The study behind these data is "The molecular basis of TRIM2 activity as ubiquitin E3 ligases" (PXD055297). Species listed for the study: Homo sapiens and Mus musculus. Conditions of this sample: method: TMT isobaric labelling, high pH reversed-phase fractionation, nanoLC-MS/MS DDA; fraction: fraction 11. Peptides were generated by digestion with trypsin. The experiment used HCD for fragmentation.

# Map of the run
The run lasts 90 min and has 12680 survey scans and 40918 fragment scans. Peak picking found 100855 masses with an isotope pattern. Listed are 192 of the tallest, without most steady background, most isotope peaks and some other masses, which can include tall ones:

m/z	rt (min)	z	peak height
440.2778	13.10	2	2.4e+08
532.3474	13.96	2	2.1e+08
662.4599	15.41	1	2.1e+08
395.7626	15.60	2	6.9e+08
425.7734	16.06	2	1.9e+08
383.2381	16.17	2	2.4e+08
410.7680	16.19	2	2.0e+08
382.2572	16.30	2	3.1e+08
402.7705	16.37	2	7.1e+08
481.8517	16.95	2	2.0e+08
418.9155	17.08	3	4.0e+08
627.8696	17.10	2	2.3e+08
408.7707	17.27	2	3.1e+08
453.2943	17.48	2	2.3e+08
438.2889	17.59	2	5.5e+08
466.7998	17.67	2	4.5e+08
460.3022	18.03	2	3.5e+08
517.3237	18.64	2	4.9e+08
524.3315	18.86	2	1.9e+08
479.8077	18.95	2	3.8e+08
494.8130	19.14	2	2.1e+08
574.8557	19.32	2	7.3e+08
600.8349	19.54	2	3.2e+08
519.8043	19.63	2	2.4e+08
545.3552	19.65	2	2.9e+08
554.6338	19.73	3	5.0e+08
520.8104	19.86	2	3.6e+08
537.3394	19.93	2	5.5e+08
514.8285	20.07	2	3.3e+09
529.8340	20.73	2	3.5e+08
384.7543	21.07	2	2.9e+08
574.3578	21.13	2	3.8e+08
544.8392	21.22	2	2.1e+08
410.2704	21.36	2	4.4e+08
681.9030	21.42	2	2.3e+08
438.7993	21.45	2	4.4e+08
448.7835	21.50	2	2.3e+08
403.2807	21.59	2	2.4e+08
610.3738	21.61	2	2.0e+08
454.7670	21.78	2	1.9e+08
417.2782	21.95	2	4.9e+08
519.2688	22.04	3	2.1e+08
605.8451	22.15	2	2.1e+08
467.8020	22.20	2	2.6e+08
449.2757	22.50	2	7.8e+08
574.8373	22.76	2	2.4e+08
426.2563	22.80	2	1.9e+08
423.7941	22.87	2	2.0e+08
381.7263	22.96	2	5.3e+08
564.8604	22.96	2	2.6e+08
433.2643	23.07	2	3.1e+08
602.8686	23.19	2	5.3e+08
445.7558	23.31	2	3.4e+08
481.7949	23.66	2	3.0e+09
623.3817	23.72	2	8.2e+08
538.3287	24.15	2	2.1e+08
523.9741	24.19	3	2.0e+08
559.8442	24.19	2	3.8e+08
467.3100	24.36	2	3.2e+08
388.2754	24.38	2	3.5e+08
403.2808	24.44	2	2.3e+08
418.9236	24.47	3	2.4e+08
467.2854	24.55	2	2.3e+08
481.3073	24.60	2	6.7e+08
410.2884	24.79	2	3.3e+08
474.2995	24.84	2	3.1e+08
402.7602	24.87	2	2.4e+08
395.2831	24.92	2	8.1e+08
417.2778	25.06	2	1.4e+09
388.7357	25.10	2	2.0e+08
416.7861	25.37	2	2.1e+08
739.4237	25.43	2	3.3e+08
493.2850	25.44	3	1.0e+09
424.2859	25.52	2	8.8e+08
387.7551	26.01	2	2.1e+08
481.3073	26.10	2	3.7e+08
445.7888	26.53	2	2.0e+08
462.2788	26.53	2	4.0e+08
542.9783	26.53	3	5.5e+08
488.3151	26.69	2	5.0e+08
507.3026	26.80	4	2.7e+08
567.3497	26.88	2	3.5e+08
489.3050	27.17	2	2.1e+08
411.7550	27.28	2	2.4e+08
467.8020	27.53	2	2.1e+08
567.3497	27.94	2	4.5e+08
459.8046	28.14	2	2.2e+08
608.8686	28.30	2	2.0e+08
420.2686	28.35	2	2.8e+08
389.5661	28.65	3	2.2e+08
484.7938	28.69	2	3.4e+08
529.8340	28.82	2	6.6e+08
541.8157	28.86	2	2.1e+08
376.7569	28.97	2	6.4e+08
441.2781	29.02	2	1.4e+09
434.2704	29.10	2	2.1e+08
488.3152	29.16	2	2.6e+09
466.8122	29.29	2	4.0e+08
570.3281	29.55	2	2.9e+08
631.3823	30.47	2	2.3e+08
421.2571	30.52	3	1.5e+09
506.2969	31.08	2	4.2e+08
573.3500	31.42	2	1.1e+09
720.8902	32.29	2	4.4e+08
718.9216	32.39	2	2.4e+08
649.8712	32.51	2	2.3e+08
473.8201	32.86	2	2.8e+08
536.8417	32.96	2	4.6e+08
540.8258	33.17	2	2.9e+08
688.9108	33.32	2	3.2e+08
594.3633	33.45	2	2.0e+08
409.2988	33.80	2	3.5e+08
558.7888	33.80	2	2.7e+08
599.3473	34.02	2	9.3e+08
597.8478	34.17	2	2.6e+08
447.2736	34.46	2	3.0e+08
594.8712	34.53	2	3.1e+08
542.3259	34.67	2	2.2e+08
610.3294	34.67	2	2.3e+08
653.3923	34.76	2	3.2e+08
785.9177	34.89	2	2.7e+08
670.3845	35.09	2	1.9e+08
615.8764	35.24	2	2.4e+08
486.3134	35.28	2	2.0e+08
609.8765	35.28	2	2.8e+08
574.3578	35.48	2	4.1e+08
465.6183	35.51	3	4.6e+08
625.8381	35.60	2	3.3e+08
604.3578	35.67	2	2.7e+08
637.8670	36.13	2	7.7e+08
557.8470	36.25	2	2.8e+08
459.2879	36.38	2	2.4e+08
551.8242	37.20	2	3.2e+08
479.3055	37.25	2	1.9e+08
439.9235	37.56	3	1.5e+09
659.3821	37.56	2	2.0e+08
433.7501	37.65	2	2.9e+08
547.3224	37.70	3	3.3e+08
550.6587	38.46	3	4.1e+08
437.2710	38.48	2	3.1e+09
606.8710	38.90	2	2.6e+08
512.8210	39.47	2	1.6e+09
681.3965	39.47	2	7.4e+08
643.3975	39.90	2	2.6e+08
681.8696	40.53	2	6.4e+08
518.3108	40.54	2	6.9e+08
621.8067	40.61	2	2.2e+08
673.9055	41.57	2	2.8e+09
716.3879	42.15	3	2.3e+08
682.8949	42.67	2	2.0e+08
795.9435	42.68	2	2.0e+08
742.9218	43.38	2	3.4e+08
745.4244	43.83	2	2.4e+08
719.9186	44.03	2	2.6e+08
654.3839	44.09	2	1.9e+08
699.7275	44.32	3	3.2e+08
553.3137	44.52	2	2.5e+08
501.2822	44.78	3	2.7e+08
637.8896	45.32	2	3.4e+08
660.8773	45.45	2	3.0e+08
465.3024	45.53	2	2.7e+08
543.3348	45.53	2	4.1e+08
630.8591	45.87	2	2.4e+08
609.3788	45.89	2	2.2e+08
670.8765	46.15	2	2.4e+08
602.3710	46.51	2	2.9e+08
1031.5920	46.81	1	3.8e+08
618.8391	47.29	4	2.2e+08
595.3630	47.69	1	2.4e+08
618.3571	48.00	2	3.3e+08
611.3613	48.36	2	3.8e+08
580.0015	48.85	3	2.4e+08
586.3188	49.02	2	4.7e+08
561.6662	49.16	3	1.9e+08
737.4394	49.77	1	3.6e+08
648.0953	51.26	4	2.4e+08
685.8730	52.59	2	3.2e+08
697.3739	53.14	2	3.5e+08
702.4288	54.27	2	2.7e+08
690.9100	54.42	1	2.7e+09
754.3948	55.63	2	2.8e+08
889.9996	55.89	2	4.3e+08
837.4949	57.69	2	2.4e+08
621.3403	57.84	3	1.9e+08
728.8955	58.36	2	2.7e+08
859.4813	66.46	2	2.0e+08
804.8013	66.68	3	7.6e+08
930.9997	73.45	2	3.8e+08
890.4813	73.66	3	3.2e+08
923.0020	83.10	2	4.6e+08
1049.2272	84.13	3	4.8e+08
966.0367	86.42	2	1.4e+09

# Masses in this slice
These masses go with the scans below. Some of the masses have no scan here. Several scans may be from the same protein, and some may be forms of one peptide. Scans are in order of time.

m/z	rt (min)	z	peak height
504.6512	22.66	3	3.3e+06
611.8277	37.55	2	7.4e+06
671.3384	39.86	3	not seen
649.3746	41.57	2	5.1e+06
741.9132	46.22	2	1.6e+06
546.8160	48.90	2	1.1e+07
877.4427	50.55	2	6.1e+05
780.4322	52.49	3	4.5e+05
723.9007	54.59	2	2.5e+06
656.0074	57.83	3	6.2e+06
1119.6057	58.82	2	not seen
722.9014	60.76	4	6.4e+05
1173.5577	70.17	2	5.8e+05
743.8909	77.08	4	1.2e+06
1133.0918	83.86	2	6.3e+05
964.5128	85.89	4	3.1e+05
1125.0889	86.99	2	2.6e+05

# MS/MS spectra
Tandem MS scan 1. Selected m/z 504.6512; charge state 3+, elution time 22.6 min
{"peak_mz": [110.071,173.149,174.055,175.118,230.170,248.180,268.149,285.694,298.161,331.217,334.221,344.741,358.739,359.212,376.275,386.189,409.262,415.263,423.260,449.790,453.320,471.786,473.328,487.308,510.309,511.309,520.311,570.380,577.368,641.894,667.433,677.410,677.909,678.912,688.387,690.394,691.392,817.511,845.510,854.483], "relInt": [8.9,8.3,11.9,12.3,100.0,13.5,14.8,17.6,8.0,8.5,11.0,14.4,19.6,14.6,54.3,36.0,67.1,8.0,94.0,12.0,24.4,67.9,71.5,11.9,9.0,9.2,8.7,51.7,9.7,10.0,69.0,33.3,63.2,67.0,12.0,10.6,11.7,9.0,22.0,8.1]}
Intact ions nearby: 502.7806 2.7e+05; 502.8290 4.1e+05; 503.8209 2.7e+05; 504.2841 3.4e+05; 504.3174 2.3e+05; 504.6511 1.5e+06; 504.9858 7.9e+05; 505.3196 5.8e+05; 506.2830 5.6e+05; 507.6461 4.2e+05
Top hit: [TMT6plex]-EK[TMT6plex]EPPPK[TMT6plex]
Confidence: firm
Also possible: -
Peak assignments:
whole tag	230.170
y3++	285.694
a1	331.217
y4++	334.221
b2++	358.739
b1	359.212
y1	376.275
b3++	423.260
b4++	471.786
y2	473.328
int. K[TMT6plex]E	487.308
b5-H2O++	511.309
b5++	520.311
y3	570.380
y6++	577.368
y4	667.433
a3	817.511
b3	845.510

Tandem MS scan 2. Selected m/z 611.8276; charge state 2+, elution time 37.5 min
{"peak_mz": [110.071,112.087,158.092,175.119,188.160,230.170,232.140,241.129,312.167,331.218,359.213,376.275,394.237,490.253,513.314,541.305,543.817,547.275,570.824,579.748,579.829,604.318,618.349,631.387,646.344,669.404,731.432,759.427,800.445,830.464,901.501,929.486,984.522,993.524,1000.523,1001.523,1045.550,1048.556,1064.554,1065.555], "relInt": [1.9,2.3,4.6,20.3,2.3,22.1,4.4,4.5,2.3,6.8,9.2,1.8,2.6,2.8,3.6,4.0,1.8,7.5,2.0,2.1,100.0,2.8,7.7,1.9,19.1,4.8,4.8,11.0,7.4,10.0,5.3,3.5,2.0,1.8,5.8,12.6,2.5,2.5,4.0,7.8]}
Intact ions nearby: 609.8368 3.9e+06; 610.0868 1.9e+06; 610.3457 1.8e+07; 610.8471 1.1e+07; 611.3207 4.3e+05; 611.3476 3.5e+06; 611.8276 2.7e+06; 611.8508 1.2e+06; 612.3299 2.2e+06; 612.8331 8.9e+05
Top hit: [TMT6plex]-EMGVIAAM[Oxidation]R
Confidence: firm
Also possible: -
Peak assignments:
imm R-NH3	112.087
y1-NH3	158.092
y1	175.119
whole tag	230.170
a1	331.218
b1	359.213
b2	490.253
y5-CH4SO	513.314
b3	547.275
precursor-CH4SO++	579.829
a4	618.349
b4	646.344
y7-CH4SO	669.404
a5	731.432
b5	759.427
y8-CH4SO	800.445
b6	830.464
b7	901.501

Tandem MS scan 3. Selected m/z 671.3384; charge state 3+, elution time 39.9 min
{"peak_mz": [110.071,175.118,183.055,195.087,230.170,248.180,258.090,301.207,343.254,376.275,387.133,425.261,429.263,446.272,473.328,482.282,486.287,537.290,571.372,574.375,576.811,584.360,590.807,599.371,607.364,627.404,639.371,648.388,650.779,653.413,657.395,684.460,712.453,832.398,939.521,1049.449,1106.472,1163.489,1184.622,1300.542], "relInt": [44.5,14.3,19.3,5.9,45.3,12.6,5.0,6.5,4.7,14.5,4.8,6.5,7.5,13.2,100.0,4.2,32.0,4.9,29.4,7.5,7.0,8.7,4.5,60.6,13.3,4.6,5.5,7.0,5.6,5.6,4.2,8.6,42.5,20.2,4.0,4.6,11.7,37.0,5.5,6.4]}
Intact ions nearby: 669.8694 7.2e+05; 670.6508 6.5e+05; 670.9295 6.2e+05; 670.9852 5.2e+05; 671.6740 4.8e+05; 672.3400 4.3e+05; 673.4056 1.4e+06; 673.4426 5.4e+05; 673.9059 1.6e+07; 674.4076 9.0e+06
Top hit: [TMT6plex]-AQGLLHGGGC[Carbamidomethyl]PC[Carbamidomethyl]EGTLR
Confidence: firm
Also possible: -
Peak assignments:
imm H	110.071
y1	175.118
int. HG	195.087
whole tag	230.170
int. C[Carbamidomethyl]P	258.090
b1	301.207
int. PC[Carbamidomethyl]E	387.133
b6++	425.261
b2	429.263
y4	446.272
b8++	482.282
b3	486.287
a4	571.372
b10++	590.807
b4	599.371
y12++	650.779
a5	684.460
b5	712.453
y7	832.398
y9	1049.449
y10	1106.472
y11	1163.489
y12	1300.542

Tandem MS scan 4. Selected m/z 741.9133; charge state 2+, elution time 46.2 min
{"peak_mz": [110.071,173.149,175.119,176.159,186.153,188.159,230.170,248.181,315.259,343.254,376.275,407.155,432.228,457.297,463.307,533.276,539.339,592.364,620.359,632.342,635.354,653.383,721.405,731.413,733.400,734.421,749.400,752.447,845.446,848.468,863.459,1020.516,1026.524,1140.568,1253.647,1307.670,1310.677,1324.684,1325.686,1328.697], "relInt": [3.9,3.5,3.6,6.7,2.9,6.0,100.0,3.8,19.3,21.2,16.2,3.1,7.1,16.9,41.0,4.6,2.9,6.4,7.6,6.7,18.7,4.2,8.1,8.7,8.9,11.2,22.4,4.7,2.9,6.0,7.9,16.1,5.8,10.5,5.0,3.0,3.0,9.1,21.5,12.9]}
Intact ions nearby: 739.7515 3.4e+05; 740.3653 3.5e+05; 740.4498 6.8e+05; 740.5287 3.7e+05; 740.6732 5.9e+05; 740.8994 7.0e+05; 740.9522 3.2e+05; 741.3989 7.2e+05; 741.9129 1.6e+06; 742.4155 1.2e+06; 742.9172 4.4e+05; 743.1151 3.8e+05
Top hit: [TMT6plex]-INYEVGDSK[TMT6plex]
Confidence: firm
Also possible: -
Peak assignments:
whole tag	230.170
a1	315.259
b1	343.254
y1	376.275
int. NYE	407.155
b2	457.297
y2	463.307
a3	592.364
b3	620.359
y4	635.354
a4	721.405
precursor-NH3++	733.400
y5	734.421
b4	749.400
y6-H2O	845.446
b5	848.468
y6	863.459
b7	1020.516
y7	1026.524
y8	1140.568

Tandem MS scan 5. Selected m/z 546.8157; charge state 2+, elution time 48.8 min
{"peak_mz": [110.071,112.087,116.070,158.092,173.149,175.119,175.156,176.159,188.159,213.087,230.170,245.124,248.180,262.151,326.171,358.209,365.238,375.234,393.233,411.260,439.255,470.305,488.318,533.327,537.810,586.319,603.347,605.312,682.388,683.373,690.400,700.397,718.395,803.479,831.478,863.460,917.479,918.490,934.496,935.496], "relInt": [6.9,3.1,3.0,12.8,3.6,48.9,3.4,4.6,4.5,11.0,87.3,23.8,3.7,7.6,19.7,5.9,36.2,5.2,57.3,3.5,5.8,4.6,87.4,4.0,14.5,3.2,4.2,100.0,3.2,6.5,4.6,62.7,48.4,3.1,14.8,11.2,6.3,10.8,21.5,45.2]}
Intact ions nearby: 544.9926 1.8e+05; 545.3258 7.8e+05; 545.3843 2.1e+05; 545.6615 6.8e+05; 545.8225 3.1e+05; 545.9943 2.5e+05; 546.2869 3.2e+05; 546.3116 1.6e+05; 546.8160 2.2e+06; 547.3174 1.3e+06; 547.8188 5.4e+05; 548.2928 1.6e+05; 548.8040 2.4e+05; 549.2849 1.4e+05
Top hit: [TMT6plex]-YPDIISR
Confidence: firm
Also possible: -
Peak assignments:
imm R-NH3	112.087
y1-NH3	158.092
y1	175.119
int. PD	213.087
whole tag	230.170
y2-NH3	245.124
y2	262.151
int. PDI	326.171
y3-NH3	358.209
a1	365.238
y3	375.234
b1	393.233
int. PDII	439.255
y4-H2O	470.305
y4	488.318
precursor-H2O++	537.810
y5-NH3	586.319
y5	603.347
b3	605.312
y6-H2O	682.388
y6-NH3	683.373
a4	690.400
y6	700.397
b4	718.395
a5	803.479
b5	831.478

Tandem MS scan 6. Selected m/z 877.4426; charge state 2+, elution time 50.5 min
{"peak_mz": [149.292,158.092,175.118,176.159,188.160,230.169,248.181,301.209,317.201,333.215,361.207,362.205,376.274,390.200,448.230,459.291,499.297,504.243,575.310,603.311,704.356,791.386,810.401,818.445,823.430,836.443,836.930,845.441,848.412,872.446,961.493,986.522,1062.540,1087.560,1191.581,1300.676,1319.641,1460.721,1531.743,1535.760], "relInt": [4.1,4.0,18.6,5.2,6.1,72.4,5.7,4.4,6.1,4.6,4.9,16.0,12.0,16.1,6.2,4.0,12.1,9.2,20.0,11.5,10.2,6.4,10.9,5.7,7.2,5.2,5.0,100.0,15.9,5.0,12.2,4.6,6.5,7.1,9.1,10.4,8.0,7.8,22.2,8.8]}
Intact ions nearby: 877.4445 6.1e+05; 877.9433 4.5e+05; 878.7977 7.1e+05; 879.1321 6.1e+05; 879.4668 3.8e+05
Top hit: [TMT6plex]-C[Carbamidomethyl]GGVTSGLTEQLM[Oxidation]R
Confidence: firm
Also possible: -
Peak assignments:
y1-NH3	158.092
y1	175.118
whole tag	230.169
a1	362.205
b1	390.200
y4-CH4SO	499.297
b3	504.243
b4	603.311
b5	704.356
b6	791.386
precursor-CH4SO++	845.441
b7	848.412
b8	961.493
y9-CH4SO	986.522
b9	1062.540
b10	1191.581
y13-CH4SO	1300.676
b11	1319.641

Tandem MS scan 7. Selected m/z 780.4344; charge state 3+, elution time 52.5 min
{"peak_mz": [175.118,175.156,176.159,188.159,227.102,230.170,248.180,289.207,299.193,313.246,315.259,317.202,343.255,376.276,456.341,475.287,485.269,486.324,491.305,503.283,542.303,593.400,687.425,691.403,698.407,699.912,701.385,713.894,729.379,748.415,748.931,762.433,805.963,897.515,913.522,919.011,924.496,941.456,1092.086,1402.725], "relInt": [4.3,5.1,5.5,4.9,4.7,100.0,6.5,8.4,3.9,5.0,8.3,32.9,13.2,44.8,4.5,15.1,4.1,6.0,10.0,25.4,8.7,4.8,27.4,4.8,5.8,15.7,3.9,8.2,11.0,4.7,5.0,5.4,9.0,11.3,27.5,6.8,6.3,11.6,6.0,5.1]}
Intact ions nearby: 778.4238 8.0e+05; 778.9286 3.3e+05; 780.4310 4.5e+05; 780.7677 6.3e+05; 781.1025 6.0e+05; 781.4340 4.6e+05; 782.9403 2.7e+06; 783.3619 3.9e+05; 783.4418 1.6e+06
Top hit: [TMT6plex]-SWPEPDQK[TMT6plex]PEPVDK[TMT6plex]
Confidence: firm
Also possible: -
Peak assignments:
int. PE	227.102
whole tag	230.170
a1	289.207
b1	317.202
y1	376.276
a2	475.287
b2-H2O	485.269
int. QK[TMT6plex]	486.324
y2	491.305
b2	503.283
y4	687.425
y8-NH3++	691.403
int. PDQK[TMT6plex]	698.407
a4	701.385
b8++	713.894
b4	729.379
y10++	805.963
y6	913.522
y12++	919.011
int. PEPDQK[TMT6plex]	924.496
b6	941.456

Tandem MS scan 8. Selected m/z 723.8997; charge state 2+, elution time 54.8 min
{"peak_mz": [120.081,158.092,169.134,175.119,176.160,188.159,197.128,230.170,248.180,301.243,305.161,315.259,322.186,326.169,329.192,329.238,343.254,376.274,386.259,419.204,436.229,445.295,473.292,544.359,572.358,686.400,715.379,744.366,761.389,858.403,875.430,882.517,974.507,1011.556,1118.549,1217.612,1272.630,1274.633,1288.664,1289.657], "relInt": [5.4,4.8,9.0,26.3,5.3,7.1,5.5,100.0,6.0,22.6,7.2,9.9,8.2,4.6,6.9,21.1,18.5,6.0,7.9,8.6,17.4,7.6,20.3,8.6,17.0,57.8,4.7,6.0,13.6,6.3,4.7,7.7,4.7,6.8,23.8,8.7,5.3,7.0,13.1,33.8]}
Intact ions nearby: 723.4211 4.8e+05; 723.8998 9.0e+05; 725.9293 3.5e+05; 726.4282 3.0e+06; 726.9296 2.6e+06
Top hit: [TMT6plex]-VGSVNPVENFR
Confidence: firm
Also possible: -
Peak assignments:
imm F	120.081
y1-NH3	158.092
int. PV-CO	169.134
y1	175.119
int. PV	197.128
whole tag	230.170
a1	301.243
y2-NH3	305.161
y2	322.186
int. PVE	326.169
b1	329.238
b2	386.259
y3-NH3	419.204
y3	436.229
a3	445.295
b3	473.292
a4	544.359
b4	572.358
b5	686.400
precursor-NH3++	715.379
y6-NH3	744.366
y6	761.389
y7-NH3	858.403
y7	875.430
b7	882.517
y8	974.507
b8	1011.556
y10	1118.549

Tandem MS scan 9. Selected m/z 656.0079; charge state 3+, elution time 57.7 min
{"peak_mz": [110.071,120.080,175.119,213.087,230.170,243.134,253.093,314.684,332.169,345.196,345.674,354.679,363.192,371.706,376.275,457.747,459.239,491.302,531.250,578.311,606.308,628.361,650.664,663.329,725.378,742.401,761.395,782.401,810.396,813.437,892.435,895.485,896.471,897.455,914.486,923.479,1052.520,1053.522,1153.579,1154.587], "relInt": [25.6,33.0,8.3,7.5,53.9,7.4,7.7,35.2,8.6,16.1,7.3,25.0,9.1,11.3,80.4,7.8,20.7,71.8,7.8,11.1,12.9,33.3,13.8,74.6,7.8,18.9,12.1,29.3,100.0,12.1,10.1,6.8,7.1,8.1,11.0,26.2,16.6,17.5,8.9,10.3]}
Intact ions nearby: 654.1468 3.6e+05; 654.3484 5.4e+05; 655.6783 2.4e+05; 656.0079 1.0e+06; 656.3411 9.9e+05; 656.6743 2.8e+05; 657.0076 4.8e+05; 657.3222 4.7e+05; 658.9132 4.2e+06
Top hit: [TMT6plex]-DNFGFIETANHDK[TMT6plex]
Confidence: firm
Also possible: -
Peak assignments:
imm H	110.071
imm F	120.080
whole tag	230.170
int. IE	243.134
int. HD	253.093
y3++	314.684
b1	345.196
y4-NH3++	363.192
y4++	371.706
y1	376.275
y6++	457.747
b2	459.239
y2	491.302
a3	578.311
b3	606.308
y3	628.361
b4	663.329
y4-NH3	725.378
y4	742.401
a5	782.401
b5	810.396
y5	813.437
a6	895.485
y6-H2O	896.471
y6-NH3	897.455
y6	914.486
b6	923.479
b7	1052.520
b7 isotope	1053.522
b8	1153.579
b8 isotope	1154.587

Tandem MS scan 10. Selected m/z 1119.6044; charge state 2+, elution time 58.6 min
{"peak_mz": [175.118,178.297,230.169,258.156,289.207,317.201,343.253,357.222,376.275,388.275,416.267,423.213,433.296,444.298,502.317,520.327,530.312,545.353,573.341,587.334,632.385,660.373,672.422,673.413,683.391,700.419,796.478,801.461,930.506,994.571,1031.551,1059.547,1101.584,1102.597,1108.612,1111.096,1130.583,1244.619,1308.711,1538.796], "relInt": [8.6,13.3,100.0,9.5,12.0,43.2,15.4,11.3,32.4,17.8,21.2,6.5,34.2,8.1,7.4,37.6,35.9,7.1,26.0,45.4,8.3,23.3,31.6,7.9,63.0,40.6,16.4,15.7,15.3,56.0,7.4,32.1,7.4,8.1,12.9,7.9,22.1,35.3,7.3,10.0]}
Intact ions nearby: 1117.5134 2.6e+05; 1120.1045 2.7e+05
Top hit: [TMT6plex]-SVNGITEEANPTIYSGK[TMT6plex]
Confidence: firm
Also possible: -
Peak assignments:
whole tag	230.169
a1	289.207
b1	317.201
y1	376.275
a2	388.275
b2	416.267
y2	433.296
a3	502.317
y3	520.327
b3	530.312
b4	587.334
a5	672.422
y4	683.391
b5	700.419
y5	796.478
b6	801.461
b7	930.506
y7	994.571
a8	1031.551
b8	1059.547
a9	1102.597
y8	1108.612
precursor-NH3++	1111.096
b9	1130.583
b10	1244.619
y10	1308.711
y12	1538.796

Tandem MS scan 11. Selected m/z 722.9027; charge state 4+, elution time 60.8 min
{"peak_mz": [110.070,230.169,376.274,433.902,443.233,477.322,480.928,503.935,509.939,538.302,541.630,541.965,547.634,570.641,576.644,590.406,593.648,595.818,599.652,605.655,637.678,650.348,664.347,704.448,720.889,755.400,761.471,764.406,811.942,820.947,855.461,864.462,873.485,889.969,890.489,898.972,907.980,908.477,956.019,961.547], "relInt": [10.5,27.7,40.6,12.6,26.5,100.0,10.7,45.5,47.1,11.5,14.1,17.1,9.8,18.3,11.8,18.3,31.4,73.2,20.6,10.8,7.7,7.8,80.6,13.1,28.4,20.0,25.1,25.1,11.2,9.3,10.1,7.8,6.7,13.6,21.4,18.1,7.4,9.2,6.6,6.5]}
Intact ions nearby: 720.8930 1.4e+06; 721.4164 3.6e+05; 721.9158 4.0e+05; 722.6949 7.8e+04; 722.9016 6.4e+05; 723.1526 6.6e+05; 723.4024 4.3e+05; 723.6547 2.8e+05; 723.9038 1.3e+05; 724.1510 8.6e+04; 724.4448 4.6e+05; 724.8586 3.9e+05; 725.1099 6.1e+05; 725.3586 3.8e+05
Top hit: [TMT6plex]-TEK[TMT6plex]EEDHISISSLAEGNITK[TMT6plex]
Confidence: firm
Also possible: -
Peak assignments:
imm H	110.070
whole tag	230.169
y1	376.274
b7+++	443.233
y2	477.322
b8+++	480.928
b9+++	509.939
b5++	538.302
b10+++	547.634
b11+++	576.644
y3	590.406
b6++	595.818
b12+++	605.655
b7++	664.347
y4	704.448
b8++	720.889
b9-H2O++	755.400
y5	761.471
b9++	764.406
b10-H2O++	811.942
b10++	820.947
b11-H2O++	855.461
b11++	864.462
y6-NH3	873.485
b12-H2O++	898.972
b12++	907.980
b12++ isotope	908.477
y7	961.547

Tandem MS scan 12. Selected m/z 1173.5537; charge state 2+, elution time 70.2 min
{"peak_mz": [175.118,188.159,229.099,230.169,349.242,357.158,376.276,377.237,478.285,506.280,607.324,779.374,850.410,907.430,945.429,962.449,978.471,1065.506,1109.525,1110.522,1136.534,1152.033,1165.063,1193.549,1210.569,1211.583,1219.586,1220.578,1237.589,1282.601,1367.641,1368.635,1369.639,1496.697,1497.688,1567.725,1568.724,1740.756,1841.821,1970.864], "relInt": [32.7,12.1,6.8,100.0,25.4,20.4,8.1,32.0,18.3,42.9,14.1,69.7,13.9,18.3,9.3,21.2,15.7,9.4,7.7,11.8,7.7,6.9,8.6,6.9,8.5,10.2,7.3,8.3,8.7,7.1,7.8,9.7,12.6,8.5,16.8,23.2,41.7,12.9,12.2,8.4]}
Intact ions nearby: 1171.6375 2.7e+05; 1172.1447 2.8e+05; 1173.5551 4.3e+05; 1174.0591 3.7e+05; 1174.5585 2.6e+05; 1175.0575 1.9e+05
Top hit: [TMT6plex]-FETGDAGASATFPMQC[Carbamidomethyl]SALR
Confidence: firm
Also possible: -
Peak assignments:
y1	175.118
int. PM	229.099
whole tag	230.169
a1	349.242
int. PMQ	357.158
b1	377.237
a2	478.285
b2	506.280
b3	607.324
b5	779.374
b6	850.410
b7	907.430
y8-NH3	945.429
y8	962.449
b8	978.471
b9	1065.506
y9	1109.525
b10	1136.534
y10-NH3	1193.549
y10	1210.569
b11-H2O	1219.586
b11	1237.589
y12	1368.635
y12 isotope	1369.639
y14	1496.697
y15	1567.725
y15 isotope	1568.724
b17-NH3	1970.864

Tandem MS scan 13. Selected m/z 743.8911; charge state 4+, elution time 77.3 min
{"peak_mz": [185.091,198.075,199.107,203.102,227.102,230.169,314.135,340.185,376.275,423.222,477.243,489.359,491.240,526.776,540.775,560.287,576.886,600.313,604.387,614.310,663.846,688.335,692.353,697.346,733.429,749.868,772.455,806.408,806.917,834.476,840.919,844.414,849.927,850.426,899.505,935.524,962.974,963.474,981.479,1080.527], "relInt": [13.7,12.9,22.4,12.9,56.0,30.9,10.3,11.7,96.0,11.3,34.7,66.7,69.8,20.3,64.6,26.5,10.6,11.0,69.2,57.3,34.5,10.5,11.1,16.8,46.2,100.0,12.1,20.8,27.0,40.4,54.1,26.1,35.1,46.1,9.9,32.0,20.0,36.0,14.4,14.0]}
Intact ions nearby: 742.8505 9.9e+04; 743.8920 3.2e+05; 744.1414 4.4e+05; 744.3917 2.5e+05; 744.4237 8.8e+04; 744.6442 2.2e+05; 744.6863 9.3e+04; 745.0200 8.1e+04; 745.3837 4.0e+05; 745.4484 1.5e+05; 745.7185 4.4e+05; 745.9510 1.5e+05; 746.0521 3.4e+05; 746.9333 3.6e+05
Top hit: [TMT6plex]-SQDHFHVFVGDLSPEITTEDIK[TMT6plex]
Confidence: firm
Also possible: -
Peak assignments:
int. SP	185.091
int. PE-CO	199.107
int. TT	203.102
int. PE	227.102
whole tag	230.169
int. SPE	314.135
int. PEI	340.185
y1	376.275
y2	489.359
b6++	491.240
b7++	540.775
b3	560.287
y3	604.387
b8++	614.310
b9++	663.846
b10++	692.353
b4	697.346
y4	733.429
b11++	749.868
b12++	806.408
b12++ isotope	806.917
y5	834.476
b13-H2O++	840.919
b5	844.414
b13++	849.927
b13++ isotope	850.426
y6	935.524
b15++	962.974
b15++ isotope	963.474
b6	981.479

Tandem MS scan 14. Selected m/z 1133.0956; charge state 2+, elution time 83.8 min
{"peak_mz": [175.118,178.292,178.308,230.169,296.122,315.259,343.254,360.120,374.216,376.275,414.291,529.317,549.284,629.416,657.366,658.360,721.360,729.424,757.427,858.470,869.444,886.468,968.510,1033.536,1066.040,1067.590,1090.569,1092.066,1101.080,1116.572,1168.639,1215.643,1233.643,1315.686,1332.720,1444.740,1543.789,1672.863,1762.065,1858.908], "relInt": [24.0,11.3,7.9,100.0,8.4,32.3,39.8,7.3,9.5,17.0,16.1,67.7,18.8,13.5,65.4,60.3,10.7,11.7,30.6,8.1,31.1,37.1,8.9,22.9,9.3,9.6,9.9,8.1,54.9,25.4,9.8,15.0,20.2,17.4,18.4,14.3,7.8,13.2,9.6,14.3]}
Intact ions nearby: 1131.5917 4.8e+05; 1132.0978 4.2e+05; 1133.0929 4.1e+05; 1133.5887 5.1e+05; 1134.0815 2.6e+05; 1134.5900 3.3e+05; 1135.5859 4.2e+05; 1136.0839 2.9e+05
Top hit: [TMT6plex]-IADEVEFTVVPDM[Oxidation]LSAQR
Confidence: good
Also possible: -
Peak assignments:
y1	175.118
whole tag	230.169
a1	315.259
b1	343.254
int. PDM[Oxidation]	360.120
y3	374.216
b2	414.291
b3	529.317
y6-CH4SO	657.366
b4	658.360
y6	721.360
b5	757.427
a6	858.470
y8-CH4SO	869.444
b6	886.468
y9-CH4SO	968.510
b7	1033.536
precursor-CH4SO++	1101.080
b8-H2O	1116.572
b9-H2O	1215.643
b9	1233.643
b10	1332.720
y13-CH4SO	1444.740
y17-CH4SO	1858.908

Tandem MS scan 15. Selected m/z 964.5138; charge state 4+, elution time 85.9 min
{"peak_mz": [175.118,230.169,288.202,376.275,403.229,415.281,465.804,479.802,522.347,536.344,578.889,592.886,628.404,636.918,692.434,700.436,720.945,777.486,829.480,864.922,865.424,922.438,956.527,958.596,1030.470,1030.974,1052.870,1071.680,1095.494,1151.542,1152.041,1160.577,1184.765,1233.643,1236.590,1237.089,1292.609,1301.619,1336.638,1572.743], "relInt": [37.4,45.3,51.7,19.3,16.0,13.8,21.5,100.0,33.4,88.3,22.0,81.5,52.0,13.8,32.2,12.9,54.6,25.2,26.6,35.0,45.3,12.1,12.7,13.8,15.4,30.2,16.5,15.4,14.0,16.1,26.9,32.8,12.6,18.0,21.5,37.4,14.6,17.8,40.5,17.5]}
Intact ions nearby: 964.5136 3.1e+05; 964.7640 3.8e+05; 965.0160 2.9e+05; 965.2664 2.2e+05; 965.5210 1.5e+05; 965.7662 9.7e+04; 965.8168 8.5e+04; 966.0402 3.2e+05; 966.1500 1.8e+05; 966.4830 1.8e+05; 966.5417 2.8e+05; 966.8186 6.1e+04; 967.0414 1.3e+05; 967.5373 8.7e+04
Top hit: [TMT6plex]-IK[TMT6plex]EELIAQGLLESEDRPAEDSEDEVLAELR
Confidence: firm
Also possible: -
Peak assignments:
y1	175.118
whole tag	230.169
y2	288.202
b3++	415.281
b4++	479.802
b5++	536.344
b6++	592.886
b7++	628.404
b8++	692.434
y6	700.436
b9++	720.945
b10++	777.486
y7	829.480
y15++	864.922
y15++ isotope	865.424
y16++	922.438
b4	958.596
y18++	1030.470
y18++ isotope	1030.974
b5	1071.680
y20++	1151.542
y20++ isotope	1152.041
y10	1160.577
b6	1184.765
y22++	1236.590
y22++ isotope	1237.089
y14	1572.743

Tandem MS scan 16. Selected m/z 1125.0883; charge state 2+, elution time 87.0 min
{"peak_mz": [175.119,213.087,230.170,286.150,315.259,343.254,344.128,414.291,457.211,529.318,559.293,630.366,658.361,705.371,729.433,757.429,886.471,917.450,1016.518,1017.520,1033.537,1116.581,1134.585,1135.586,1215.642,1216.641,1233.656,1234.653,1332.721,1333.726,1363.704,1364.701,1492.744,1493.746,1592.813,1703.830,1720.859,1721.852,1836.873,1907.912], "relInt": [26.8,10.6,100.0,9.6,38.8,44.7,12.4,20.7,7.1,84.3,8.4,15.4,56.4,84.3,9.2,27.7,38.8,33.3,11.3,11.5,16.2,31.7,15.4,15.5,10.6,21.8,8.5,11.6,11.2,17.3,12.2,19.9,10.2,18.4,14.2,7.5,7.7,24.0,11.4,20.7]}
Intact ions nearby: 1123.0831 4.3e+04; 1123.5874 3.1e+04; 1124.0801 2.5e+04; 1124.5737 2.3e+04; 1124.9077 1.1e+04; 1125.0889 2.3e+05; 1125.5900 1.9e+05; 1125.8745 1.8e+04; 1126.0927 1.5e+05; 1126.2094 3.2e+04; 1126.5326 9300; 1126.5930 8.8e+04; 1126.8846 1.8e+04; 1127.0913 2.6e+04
Against scan 14, this peptide measures about 16.01 Da lighter. The peaks in common include scan 14's b3, b4, b5, b6, b7, b9, b10 and y1.
Top hit: [TMT6plex]-IADEVEFTVVPDMLSAQR
Confidence: firm
Also possible: -
Peak assignments:
y1	175.119
int. PD	213.087
whole tag	230.170
y2-NH3	286.150
a1	315.259
b1	343.254
int. PDM	344.128
b2	414.291
int. PDML	457.211
b3	529.318
a4	630.366
b4	658.361
y6	705.371
a5	729.433
b5	757.429
b6	886.471
y8	917.450
y9	1016.518
y9 isotope	1017.520
b7	1033.537
precursor-NH3++	1116.581
b8	1134.585
b8 isotope	1135.586
b9-H2O	1215.642
y11	1216.641
b9	1233.656
b9 isotope	1234.653
b10	1332.721
b10 isotope	1333.726
y12	1363.704
y12 isotope	1364.701
y13	1492.744
y13 isotope	1493.746
y15-NH3	1703.830
y15	1720.859

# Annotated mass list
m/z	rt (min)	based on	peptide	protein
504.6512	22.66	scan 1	[TMT6plex]-EK[TMT6plex]EPPPK[TMT6plex]	Lig1
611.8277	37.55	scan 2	[TMT6plex]-EMGVIAAM[Oxidation]R	Csde1
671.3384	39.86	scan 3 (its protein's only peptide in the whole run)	[TMT6plex]-AQGLLHGGGC[Carbamidomethyl]PC[Carbamidomethyl]EGTLR	Cyp26b1 (rests on one peptide)
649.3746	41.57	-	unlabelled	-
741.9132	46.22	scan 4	[TMT6plex]-INYEVGDSK[TMT6plex]	Csde1
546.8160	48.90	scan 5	[TMT6plex]-YPDIISR	Lig1
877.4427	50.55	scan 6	[TMT6plex]-C[Carbamidomethyl]GGVTSGLTEQLM[Oxidation]R	Tia1
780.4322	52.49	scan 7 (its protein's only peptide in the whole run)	[TMT6plex]-SWPEPDQK[TMT6plex]PEPVDK[TMT6plex]	Ubl7 (rests on one peptide)
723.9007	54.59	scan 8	[TMT6plex]-VGSVNPVENFR	Xrcc5
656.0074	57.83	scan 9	[TMT6plex]-DNFGFIETANHDK[TMT6plex]	Csde1
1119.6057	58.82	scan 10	[TMT6plex]-SVNGITEEANPTIYSGK[TMT6plex]	Csde1
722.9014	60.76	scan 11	[TMT6plex]-TEK[TMT6plex]EEDHISISSLAEGNITK[TMT6plex]	Xrcc5
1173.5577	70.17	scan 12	[TMT6plex]-FETGDAGASATFPMQC[Carbamidomethyl]SALR	Eif5a (or a close relative)
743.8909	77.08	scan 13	[TMT6plex]-SQDHFHVFVGDLSPEITTEDIK[TMT6plex]	Tia1
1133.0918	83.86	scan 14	[TMT6plex]-IADEVEFTVVPDM[Oxidation]LSAQR	Csde1
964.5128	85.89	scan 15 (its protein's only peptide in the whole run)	[TMT6plex]-IK[TMT6plex]EELIAQGLLESEDRPAEDSEDEVLAELR	Tada3 (rests on one peptide)
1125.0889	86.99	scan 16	[TMT6plex]-IADEVEFTVVPDMLSAQR	Csde1

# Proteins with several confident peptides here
- Scans 1 and 5: 2 peptides of DNA ligase 1 (Lig1, P37913). These scans cover residues 30-36 and 596-602 of its 916 residues.
- Scans 2, 4, 9, 10, 14 and 16: 5 peptides of Cold shock domain-containing protein E1 (Csde1, Q91W50). These scans cover residues 349-357, 387-404, 528-540, 584-600 and 688-696 of its 798 residues.
- Scans 6 and 13: 2 peptides of Cytotoxic granule associated RNA binding protein TIA1 (Tia1, P52912). These scans cover residues 102-123 and 218-231 of its 386 residues.
- Scans 8 and 11: 2 peptides of X-ray repair cross-complementing protein 5 (Xrcc5, P27641). These scans cover residues 570-600 of its 732 residues.